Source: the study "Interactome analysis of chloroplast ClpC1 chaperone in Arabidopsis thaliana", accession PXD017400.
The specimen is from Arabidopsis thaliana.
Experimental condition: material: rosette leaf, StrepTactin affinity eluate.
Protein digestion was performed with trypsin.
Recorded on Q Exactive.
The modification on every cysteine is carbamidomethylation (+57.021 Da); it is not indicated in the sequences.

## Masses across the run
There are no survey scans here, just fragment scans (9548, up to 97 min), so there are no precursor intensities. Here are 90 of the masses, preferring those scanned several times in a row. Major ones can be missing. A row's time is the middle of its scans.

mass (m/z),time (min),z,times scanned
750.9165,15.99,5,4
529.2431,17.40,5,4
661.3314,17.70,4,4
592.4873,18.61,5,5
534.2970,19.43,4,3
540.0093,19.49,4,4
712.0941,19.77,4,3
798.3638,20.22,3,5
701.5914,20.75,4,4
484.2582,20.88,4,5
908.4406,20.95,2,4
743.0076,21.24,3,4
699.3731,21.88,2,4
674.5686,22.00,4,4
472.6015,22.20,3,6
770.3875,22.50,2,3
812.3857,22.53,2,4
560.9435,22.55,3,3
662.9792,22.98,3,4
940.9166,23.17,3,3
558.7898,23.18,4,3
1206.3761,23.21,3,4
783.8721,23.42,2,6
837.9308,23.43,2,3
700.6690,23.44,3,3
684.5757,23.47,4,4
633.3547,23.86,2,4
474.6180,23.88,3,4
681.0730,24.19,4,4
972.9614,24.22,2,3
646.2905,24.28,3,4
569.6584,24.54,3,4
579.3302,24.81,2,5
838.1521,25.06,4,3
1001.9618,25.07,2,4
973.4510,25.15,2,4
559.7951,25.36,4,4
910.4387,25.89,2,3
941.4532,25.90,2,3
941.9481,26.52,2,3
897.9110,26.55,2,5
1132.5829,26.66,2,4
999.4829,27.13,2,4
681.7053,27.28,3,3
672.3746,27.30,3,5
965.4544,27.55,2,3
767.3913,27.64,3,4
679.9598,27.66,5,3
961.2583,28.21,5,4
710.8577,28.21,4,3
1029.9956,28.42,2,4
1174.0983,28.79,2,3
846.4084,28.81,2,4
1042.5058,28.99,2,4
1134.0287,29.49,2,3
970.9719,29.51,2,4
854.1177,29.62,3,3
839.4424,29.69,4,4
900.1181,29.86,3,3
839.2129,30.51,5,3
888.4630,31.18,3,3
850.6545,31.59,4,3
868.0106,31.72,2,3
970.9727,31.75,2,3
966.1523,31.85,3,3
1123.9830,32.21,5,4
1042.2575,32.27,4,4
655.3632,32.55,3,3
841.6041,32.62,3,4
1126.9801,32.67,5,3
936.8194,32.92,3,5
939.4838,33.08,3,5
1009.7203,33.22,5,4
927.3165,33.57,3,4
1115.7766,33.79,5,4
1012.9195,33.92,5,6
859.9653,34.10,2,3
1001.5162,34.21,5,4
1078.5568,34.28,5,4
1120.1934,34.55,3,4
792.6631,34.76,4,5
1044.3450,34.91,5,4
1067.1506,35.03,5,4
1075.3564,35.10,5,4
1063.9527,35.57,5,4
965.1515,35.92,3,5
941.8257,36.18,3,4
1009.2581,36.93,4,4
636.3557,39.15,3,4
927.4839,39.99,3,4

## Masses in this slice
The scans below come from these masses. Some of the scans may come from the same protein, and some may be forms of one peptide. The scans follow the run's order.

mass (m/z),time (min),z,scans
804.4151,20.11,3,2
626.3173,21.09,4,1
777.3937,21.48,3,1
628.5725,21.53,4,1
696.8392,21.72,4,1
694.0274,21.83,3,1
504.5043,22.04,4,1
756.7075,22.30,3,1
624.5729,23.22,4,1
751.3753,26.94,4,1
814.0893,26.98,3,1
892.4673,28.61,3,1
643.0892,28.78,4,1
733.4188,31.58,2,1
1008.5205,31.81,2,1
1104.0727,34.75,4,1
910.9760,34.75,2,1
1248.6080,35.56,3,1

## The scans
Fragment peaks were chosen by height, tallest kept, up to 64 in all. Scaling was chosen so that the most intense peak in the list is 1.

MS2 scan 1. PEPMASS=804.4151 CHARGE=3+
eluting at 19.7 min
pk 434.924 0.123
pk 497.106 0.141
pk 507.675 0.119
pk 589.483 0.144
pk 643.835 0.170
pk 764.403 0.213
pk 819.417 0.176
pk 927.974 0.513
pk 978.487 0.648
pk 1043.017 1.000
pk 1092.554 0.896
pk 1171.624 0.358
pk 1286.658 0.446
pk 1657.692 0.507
Hits:
- INVETAQQLQN[+0.9840]QQDNRGNIVK - 70%
- INVETAQQLQNQQDN[+0.9840]RGNIVK - 10%
- INVETAQQLQNQQDNRGN[+0.9840]IVK - 10%
- none of these - 10%
Peak assignments (top candidate): 643.835 [y11^2], 764.403 [y13^2], 819.417 [y14-H2O^2], 927.974 [y16^2], 978.487 [y17^2], 1043.017 [y18^2], 1092.554 [y19^2], 1171.624 [y10], 1286.658 [y11]

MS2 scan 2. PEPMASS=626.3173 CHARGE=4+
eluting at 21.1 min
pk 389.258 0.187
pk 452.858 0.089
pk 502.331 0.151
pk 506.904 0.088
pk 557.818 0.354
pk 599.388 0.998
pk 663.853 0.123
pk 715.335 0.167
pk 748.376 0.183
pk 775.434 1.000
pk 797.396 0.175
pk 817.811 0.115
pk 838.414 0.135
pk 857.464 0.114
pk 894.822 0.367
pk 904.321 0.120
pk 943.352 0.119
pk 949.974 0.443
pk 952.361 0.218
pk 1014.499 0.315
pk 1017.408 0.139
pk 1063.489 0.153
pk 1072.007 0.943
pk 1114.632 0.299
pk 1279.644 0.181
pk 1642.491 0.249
Hits:
- IFVDEGEEEKPDPNKPYTLGPK - 90%
Peak assignments: 557.818 [y10^2], 663.853 [y12^2], 775.434 [y7], 949.974 [y17^2], 1014.499 [y18^2], 1063.489 [y19-NH3^2], 1072.007 [y19^2], 1114.632 [y10]

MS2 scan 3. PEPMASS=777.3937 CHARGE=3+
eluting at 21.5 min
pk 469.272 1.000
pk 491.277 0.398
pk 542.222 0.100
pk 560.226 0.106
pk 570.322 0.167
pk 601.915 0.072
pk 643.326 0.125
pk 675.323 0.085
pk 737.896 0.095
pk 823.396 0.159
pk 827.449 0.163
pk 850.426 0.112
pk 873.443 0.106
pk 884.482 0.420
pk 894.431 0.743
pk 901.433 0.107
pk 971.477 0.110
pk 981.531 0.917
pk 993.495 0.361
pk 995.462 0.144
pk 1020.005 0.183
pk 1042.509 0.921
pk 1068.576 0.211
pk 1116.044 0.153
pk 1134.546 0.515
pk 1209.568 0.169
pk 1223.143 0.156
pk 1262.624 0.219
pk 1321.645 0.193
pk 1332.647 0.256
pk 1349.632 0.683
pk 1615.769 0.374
Hits:
- VFDTTLRDGEQSPGGSLTPPQK - 90%
Peak assignments: 469.272 [y4], 491.277 [y10^2], 570.322 [y5], 675.323 [b12^2], 827.449 [y8], 884.482 [y9], 971.477 [b19-NH3^2], 981.531 [y10], 1020.005 [b20-NH3^2], 1042.509 [y20^2], 1068.576 [y11], 1116.044 [y21^2], 1134.546 [b10], 1262.624 [b11], 1349.632 [b12]
Likely also present: DVEDTVADQAQYAK, 2+, precursor 776.86. Ions: 823.396 [y7], 894.431 [y8], 993.495 [y9], 1209.568 [y11]

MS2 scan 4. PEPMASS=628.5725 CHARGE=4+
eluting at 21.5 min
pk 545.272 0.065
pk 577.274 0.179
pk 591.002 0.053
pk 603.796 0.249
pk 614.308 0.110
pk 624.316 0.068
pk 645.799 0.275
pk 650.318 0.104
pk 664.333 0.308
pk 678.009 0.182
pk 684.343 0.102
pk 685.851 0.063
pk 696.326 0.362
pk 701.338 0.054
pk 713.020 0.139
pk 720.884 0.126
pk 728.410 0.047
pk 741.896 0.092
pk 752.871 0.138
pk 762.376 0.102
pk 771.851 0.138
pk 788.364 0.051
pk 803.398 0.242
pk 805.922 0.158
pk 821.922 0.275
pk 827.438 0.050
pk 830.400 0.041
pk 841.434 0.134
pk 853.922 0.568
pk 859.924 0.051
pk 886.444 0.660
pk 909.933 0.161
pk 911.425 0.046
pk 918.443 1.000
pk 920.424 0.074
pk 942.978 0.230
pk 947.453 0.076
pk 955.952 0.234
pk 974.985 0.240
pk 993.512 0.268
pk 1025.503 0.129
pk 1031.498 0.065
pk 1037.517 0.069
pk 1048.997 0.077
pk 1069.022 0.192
Hits:
- VKFSTIETTLTHSSPM[+15.9949]SYGRPR - 90%
Peak assignments: 577.274 [y10^2], 624.316 [prec-NH3^4], 645.799 [y11^2], 650.318 [y17^3], 664.333 [y12-CH4SO^2], 696.326 [y12^2], 713.020 [y19^3], 752.871 [y13^2], 803.398 [y14^2], 821.922 [y15-CH4SO^2], 853.922 [y15^2], 886.444 [y16-CH4SO^2], 909.933 [y16-NH3^2], 918.443 [y16^2], 942.978 [y17-CH4SO^2], 974.985 [y17^2], 993.512 [y18-CH4SO^2], 1025.503 [y18^2], 1069.022 [y19^2]

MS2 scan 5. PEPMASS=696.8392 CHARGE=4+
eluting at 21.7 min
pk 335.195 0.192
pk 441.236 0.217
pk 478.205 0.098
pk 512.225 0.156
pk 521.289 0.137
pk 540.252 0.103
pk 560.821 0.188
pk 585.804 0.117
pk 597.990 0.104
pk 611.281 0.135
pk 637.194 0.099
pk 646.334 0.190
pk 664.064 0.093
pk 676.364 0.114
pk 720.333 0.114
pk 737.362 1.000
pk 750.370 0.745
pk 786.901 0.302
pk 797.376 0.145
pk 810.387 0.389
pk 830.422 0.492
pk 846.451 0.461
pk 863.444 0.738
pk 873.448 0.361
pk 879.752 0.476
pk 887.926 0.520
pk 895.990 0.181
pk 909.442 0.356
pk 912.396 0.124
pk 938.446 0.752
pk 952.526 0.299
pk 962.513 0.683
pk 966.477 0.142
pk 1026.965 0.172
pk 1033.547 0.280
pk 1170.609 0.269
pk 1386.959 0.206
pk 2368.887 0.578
Hits:
- FSDQKGFVTDSVSSEHAVIGGDSVSTK - 99%
Peak assignments: 335.195 [y3], 521.289 [y5], 585.804 [y12^2], 737.362 [y15^2], 750.370 [y8], 786.901 [y16^2], 810.387 [b7], 830.422 [y17^2], 863.444 [y9], 879.752 [y26^3], 887.926 [y18^2], 909.442 [b8], 938.446 [y19^2], 962.513 [y10], 1033.547 [y11], 1170.609 [y12]

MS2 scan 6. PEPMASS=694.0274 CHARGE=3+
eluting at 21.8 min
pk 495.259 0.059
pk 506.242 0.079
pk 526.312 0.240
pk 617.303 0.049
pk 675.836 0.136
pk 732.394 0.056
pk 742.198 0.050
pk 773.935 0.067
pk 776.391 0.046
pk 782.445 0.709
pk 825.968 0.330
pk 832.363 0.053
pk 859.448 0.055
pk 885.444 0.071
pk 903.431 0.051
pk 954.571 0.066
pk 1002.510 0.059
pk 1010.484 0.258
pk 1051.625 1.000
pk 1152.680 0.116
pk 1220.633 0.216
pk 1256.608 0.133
Hits:
- DGEQSPGGSLTPPQKLEIAR - 90%
Peak assignments: 526.312 [y9^2], 773.935 [y15-NH3^2], 782.445 [y15^2], 825.968 [y16^2], 954.571 [y8], 1051.625 [y9], 1152.680 [y10]

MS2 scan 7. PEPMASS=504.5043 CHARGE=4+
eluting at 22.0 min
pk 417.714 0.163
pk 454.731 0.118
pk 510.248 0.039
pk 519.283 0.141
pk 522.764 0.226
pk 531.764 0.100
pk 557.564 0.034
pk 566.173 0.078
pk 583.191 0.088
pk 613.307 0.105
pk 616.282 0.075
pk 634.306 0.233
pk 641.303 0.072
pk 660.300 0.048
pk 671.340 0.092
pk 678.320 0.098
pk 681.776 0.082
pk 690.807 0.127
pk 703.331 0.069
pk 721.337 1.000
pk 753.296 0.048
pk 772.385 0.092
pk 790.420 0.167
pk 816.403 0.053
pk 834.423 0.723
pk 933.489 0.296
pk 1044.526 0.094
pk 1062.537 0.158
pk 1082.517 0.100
Hits:
- FKEISNAYEVLSDDEKK - 90%
Peak assignments: 417.714 [y7^2], 519.283 [y4], 522.764 [y9-H2O^2], 531.764 [y9^2], 613.307 [y10^2], 634.306 [y5], 703.331 [y6-H2O], 721.337 [y6], 790.420 [b7], 816.403 [y7-H2O], 834.423 [y7], 933.489 [y8], 1044.526 [y9-H2O], 1062.537 [y9], 1082.517 [b9]

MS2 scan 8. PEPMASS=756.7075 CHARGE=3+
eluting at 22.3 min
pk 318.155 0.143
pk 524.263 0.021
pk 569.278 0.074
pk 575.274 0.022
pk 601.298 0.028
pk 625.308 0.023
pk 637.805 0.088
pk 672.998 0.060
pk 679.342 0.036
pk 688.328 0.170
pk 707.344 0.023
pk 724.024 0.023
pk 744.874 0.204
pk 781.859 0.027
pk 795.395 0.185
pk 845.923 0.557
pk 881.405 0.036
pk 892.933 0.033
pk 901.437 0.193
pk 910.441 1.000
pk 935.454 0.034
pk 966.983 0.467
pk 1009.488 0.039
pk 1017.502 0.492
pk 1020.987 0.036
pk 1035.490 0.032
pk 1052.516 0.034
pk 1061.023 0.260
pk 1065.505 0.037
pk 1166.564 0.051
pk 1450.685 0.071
Hits:
- FSTIETTLTHSSPMSYGRPR - 99%
Peak assignments: 569.278 [y10^2], 637.805 [y11^2], 688.328 [y12^2], 744.874 [y13^2], 795.395 [y14^2], 845.923 [y15^2], 901.437 [y16-H2O^2], 910.441 [y16^2], 966.983 [y17^2], 1017.502 [y18^2], 1052.516 [y19-NH3^2], 1061.023 [y19^2]

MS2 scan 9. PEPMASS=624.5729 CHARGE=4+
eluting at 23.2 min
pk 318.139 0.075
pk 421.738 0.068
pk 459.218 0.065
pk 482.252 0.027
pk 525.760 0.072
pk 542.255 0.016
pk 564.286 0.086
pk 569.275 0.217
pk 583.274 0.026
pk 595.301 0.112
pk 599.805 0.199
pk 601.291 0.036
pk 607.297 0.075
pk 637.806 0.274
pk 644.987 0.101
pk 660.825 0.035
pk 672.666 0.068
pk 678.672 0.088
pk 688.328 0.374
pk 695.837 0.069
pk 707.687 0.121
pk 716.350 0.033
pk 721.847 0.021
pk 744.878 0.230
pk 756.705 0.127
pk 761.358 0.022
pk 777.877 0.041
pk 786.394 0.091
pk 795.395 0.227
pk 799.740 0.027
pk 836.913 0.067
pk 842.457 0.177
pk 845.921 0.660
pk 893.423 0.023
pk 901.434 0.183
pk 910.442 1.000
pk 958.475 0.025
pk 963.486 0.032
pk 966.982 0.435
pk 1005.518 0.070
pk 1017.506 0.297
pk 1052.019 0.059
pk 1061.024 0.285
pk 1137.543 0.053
Against scan 4, the neutral mass is about 16.00 Da lighter. Moved by the same mass, divided by the ion's charge: that scan's y10^2 to 569.275, y11^2 to 637.806, y12^2 to 688.328, y13^2 to 744.878, y14^2 to 795.395.
Hits:
- VKFSTIETTLTHSSPMSYGRPR - 99%
Peak assignments: 459.218 [y12^3], 482.252 [y8^2], 525.760 [y9^2], 564.286 [y15^3], 569.275 [y10^2], 599.805 [y21^4], 607.297 [y16^3], 637.806 [y11^2], 644.987 [y17^3], 678.672 [y18^3], 688.328 [y12^2], 707.687 [y19^3], 744.878 [y13^2], 756.705 [y20^3], 786.394 [y14-H2O^2], 795.395 [y14^2], 836.913 [y15-H2O^2], 845.921 [y15^2], 901.434 [y16-H2O^2], 910.442 [y16^2], 958.475 [y17-NH3^2], 963.486 [y8], 966.982 [y17^2], 1017.506 [y18^2], 1052.019 [y19-H2O^2], 1061.024 [y19^2], 1137.543 [y10]

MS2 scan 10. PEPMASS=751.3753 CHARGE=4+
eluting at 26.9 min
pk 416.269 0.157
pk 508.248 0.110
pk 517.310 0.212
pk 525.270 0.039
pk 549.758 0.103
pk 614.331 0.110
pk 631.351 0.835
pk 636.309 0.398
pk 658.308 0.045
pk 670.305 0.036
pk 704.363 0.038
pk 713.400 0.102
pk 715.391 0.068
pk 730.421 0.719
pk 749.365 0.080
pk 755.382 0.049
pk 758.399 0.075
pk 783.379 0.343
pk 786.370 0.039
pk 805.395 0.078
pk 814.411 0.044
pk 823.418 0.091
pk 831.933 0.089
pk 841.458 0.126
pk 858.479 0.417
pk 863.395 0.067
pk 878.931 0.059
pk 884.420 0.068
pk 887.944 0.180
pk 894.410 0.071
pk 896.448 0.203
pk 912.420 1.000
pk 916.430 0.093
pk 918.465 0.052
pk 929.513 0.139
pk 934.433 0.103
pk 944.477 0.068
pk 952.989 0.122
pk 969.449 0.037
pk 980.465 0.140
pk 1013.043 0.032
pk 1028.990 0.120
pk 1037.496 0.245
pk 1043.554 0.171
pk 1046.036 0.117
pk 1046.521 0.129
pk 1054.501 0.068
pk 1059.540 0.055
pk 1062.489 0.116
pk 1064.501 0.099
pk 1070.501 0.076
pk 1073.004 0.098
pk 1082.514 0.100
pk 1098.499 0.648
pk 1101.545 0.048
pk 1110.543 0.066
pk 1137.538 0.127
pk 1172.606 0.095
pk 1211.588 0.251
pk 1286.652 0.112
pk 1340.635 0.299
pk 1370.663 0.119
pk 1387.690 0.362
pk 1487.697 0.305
Hits:
- HAIGEQFEWIEFKTNENAQVNTLAGR - 99%
Peak assignments: 508.248 [b5], 517.310 [y5], 549.758 [b9^2], 614.331 [y6-NH3], 631.351 [y6], 636.309 [b6], 713.400 [y7-NH3], 730.421 [y7], 755.382 [a7], 758.399 [y14^2], 783.379 [b7], 823.418 [y15-NH3^2], 831.933 [y15^2], 841.458 [y8-NH3], 858.479 [y8], 884.420 [a8], 887.944 [y16-NH3^2], 894.410 [b8-H2O], 896.448 [y16^2], 912.420 [b8], 929.513 [y9], 944.477 [y17-NH3^2], 952.989 [y17^2], 980.465 [b16^2], 1037.496 [b17^2], 1043.554 [y10], 1046.036 [y18^2], 1064.501 [b18-NH3^2], 1070.501 [a9], 1073.004 [b18^2], 1098.499 [b9], 1101.545 [y19-H2O^2], 1110.543 [y19^2], 1172.606 [y11], 1211.588 [b10], 1286.652 [y12], 1340.635 [b11], 1370.663 [y13-NH3], 1387.690 [y13], 1487.697 [b12]

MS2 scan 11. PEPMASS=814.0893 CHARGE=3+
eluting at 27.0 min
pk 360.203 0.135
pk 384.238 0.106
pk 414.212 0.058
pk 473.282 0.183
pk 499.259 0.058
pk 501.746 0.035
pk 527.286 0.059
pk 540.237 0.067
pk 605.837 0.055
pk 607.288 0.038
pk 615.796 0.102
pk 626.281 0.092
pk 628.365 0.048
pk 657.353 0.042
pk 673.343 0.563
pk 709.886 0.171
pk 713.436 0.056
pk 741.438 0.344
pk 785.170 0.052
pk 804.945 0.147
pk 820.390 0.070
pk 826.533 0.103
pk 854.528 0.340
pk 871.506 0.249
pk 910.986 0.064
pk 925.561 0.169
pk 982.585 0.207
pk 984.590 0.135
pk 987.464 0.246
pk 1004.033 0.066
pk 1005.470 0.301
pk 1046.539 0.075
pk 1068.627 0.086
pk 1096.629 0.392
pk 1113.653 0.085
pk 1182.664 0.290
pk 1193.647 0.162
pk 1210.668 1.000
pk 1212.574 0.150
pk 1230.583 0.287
Hits:
- NLRPFLIAGNNPQGQEW[+31.9898]LQGR - 85%
- none of these - 15%
Peak assignments: 360.203 [y3], 384.238 [b3], 473.282 [y4], 540.237 [PQGQE internal], 605.837 [b11^2], 607.288 [y10-NH3^2], 615.796 [y10^2], 628.365 [b5], 709.886 [b13-NH3^2], 741.438 [b6], 820.390 [y6], 826.533 [a7], 854.528 [b7], 925.561 [b8], 982.585 [b9], 987.464 [y8-H2O], 1005.470 [y8], 1068.627 [a10], 1096.629 [b10], 1193.647 [b11-NH3], 1210.668 [b11], 1212.574 [y10-H2O], 1230.583 [y10]

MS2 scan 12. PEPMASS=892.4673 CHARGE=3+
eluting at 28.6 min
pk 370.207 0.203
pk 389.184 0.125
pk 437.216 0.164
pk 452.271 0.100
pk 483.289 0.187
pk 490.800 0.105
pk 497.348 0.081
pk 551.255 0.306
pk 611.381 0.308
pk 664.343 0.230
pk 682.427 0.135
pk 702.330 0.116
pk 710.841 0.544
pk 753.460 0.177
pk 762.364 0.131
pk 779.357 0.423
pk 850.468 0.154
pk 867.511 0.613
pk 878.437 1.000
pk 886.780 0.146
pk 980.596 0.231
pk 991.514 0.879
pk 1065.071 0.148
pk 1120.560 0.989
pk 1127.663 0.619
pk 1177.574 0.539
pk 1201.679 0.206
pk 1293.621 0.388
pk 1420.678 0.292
Hits:
- LGEHNIDVLEGNEQFINAAKIITH - 99%
Peak assignments: 370.207 [y3], 437.216 [b4], 483.289 [y4], 490.800 [y9^2], 551.255 [b5], 611.381 [y5], 664.343 [b6], 682.427 [y6], 702.330 [b13-NH3^2], 710.841 [b13^2], 753.460 [y7], 779.357 [b7], 850.468 [y8-NH3], 867.511 [y8], 878.437 [b8], 886.780 [prec-NH3^3], 980.596 [y9], 991.514 [b9], 1120.560 [b10], 1127.663 [y10], 1177.574 [b11], 1420.678 [b13]

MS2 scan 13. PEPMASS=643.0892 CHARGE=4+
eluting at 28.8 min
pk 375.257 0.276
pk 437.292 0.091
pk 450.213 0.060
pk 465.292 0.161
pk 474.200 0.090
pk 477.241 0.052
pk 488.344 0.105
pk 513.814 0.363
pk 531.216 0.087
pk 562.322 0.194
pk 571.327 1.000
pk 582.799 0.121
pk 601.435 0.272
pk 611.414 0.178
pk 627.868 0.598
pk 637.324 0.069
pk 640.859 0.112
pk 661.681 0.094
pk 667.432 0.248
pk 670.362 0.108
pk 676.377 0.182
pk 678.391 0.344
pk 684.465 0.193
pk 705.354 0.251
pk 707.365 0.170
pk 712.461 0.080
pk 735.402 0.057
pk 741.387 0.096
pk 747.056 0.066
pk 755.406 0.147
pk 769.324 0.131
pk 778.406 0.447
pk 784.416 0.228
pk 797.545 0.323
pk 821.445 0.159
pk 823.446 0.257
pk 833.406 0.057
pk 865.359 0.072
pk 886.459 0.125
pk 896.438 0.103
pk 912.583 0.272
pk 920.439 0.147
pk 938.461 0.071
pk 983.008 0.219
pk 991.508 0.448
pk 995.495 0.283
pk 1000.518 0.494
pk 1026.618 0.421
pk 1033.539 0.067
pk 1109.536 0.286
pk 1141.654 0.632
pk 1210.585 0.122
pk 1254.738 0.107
Hits: no reliable match

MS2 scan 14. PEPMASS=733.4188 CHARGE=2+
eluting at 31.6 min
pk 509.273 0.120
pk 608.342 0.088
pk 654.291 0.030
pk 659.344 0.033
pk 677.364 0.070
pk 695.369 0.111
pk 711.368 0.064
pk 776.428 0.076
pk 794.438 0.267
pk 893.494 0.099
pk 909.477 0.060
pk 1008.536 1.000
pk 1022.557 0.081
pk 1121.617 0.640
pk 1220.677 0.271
Hits: unassigned

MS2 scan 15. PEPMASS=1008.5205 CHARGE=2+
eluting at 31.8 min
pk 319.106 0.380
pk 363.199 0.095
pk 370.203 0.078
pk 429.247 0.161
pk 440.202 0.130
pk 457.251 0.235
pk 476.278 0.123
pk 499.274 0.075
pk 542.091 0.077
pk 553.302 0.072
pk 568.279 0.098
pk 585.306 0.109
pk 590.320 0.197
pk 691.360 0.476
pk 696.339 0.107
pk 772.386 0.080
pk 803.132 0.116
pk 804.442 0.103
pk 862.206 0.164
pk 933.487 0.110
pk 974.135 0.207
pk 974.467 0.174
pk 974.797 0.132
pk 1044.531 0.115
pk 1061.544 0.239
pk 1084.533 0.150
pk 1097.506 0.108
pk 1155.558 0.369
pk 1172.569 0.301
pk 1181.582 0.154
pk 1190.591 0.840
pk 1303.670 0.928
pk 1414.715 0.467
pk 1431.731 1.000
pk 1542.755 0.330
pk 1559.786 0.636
Hits:
- ASANLQQLEQEITNLESK - 99%
Peak assignments: 691.360 [y6], 804.442 [y7], 933.487 [y8], 1061.544 [y9], 1172.569 [y10-H2O], 1190.591 [y10], 1303.670 [y11], 1414.715 [y12-NH3], 1431.731 [y12], 1542.755 [y13-NH3], 1559.786 [y13]

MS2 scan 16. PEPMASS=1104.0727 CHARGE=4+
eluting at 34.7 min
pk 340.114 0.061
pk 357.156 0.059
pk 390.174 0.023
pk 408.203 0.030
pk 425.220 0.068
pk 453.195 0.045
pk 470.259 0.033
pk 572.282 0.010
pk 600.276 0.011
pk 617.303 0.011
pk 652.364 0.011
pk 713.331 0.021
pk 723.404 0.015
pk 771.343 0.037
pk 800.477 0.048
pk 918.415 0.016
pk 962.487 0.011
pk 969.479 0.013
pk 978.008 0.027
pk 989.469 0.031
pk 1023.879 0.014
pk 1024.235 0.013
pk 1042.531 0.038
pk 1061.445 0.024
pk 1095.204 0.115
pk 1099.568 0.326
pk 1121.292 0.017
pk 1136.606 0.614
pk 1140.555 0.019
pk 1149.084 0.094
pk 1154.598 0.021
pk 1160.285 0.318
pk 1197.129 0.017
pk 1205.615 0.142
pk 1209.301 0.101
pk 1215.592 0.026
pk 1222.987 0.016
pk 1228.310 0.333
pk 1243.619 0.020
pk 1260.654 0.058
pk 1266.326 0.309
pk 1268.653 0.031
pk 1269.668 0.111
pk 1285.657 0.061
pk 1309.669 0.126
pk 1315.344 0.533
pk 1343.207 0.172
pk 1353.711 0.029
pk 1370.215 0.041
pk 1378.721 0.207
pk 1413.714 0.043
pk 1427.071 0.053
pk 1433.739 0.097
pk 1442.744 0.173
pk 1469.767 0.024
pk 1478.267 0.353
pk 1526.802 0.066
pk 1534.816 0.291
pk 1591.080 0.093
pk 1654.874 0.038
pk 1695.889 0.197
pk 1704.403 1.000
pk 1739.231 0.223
Hits:
- QNNIFNGFAPEILAQAFKINVETAQQLQNQQDNRGNIVK - 99%
Peak assignments: 357.156 [b3], 390.174 [NGFA internal], 600.276 [b5-NH3], 617.303 [b5], 652.364 [PEILAQ internal], 713.331 [b6-H2O], 771.343 [b7-NH3], 800.477 [y7], 918.415 [b8-NH3], 969.479 [y17-NH3^2], 978.008 [y17^2], 1042.531 [y18^2], 1099.568 [prec-H2O^4], 1136.606 [y30^3], 1140.555 [y20-NH3^2], 1149.084 [y20^2], 1154.598 [y10-NH3], 1160.285 [y31^3], 1205.615 [y21^2], 1209.301 [y32^3], 1228.310 [y33^3], 1260.654 [y22-H2O^2], 1266.326 [y34^3], 1269.668 [y22^2], 1285.657 [y11], 1315.344 [y35^3], 1343.207 [y23^2], 1370.215 [y24-NH3^2], 1378.721 [y24^2], 1413.714 [y12], 1433.739 [y25-H2O^2], 1442.744 [y25^2], 1469.767 [y26-NH3^2], 1478.267 [y26^2], 1526.802 [y13], 1534.816 [y27^2], 1654.874 [y14], 1695.889 [y30-NH3^2], 1704.403 [y30^2]

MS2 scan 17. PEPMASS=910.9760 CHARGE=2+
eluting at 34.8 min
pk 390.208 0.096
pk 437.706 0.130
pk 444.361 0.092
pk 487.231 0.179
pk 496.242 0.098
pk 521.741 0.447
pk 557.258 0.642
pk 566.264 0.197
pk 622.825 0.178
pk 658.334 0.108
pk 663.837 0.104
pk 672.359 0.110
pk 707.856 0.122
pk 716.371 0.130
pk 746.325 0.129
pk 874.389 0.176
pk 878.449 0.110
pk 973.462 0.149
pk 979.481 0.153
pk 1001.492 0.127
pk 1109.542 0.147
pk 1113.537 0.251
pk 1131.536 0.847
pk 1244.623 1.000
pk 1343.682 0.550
Hits:
- DSGKTEQQVSALVAQIF - 80%
- none of these - 20%
Peak assignments: 390.208 [y3-NH3], 437.706 [b8^2], 487.231 [b9^2], 521.741 [b10-H2O^2], 557.258 [b11-H2O^2], 566.264 [b11^2], 663.837 [b13-NH3^2], 707.856 [b14^2], 746.325 [b7], 874.389 [b8], 973.462 [b9], 1113.537 [b11-H2O], 1131.536 [b11], 1244.623 [b12], 1343.682 [b13]

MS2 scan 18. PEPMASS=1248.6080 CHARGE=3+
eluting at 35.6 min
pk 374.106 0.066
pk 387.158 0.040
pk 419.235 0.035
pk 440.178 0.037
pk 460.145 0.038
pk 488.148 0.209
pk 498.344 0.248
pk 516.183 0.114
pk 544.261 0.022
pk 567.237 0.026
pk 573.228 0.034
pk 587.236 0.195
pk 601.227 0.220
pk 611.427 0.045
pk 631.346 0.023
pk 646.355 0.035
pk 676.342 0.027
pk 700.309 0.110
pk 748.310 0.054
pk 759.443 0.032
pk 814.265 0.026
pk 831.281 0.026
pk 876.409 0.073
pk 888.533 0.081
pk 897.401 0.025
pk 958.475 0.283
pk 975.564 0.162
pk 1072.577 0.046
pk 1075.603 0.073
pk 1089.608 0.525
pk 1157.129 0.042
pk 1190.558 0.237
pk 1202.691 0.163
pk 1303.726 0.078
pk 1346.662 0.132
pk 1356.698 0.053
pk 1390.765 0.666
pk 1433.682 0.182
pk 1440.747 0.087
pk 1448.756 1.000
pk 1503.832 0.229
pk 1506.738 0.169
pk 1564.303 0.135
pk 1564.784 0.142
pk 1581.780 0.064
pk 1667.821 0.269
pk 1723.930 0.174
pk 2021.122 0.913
Hits:
- CTENLDDPSDADVYKPSLGYISTLNSYNLPILR - 90%
Peak assignments: 488.148 [b4-NH3], 498.344 [y4], 601.227 [b5-NH3], 611.427 [y5], 631.346 [PSLGYI internal], 831.281 [b7-NH3], 888.533 [y7], 975.564 [y8], 1072.577 [y9-NH3], 1089.608 [y9], 1202.691 [y10], 1303.726 [y11], 1356.698 [y24^2], 1390.765 [y12], 1448.756 [y26^2], 1503.832 [y13], 1723.930 [y15], 2021.122 [y18]

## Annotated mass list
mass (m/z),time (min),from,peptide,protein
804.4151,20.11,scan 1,INVETAQQLQN[+0.9840]QQDNRGNIVK (site uncertain),CRB
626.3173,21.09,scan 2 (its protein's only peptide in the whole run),IFVDEGEEEKPDPNKPYTLGPK,XXT2 (rests on one peptide)
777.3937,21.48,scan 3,VFDTTLRDGEQSPGGSLTPPQK,MAM1
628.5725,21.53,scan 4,VKFSTIETTLTHSSPM[+15.9949]SYGRPR,CRB
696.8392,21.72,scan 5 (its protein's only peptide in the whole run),FSDQKGFVTDSVSSEHAVIGGDSVSTK,BCE2 (rests on one peptide)
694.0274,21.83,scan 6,DGEQSPGGSLTPPQKLEIAR,MAM1
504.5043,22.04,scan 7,FKEISNAYEVLSDDEKK,DJA6
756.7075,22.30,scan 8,FSTIETTLTHSSPMSYGRPR,CRB
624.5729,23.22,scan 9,VKFSTIETTLTHSSPMSYGRPR,CRB
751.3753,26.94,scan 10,HAIGEQFEWIEFKTNENAQVNTLAGR,CRB
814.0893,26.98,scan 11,NLRPFLIAGNNPQGQEW[+31.9898]LQGR,CRB
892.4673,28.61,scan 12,LGEHNIDVLEGNEQFINAAKIITH,"Trypsin (P00761) of Sus scrofa, a contaminant"
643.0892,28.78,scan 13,no label,-
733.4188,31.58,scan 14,no label,-
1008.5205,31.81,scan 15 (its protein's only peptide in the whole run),ASANLQQLEQEITNLESK,PRFB1 (rests on one peptide)
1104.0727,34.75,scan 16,QNNIFNGFAPEILAQAFKINVETAQQLQNQQDNRGNIVK,CRB
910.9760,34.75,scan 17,DSGKTEQQVSALVAQIF (uncertain),"FFC, if the peptide is right"
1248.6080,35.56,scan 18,CTENLDDPSDADVYKPSLGYISTLNSYNLPILR,CRB

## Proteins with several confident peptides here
- Scans 1, 4, 8, 9, 10, 11, 16 and 18: 7 peptides of 12S seed storage protein CRB (CRB, P15456). These scans cover residues 180-200, 205-243, 280-312, 382-407 and 433-454 of its 455 residues.
- Scans 3 and 6: 2 peptides of Methylthioalkylmalate synthase 1, chloroplastic (MAM1, Q9FG67). These scans cover residues 87-113 of its 506 residues.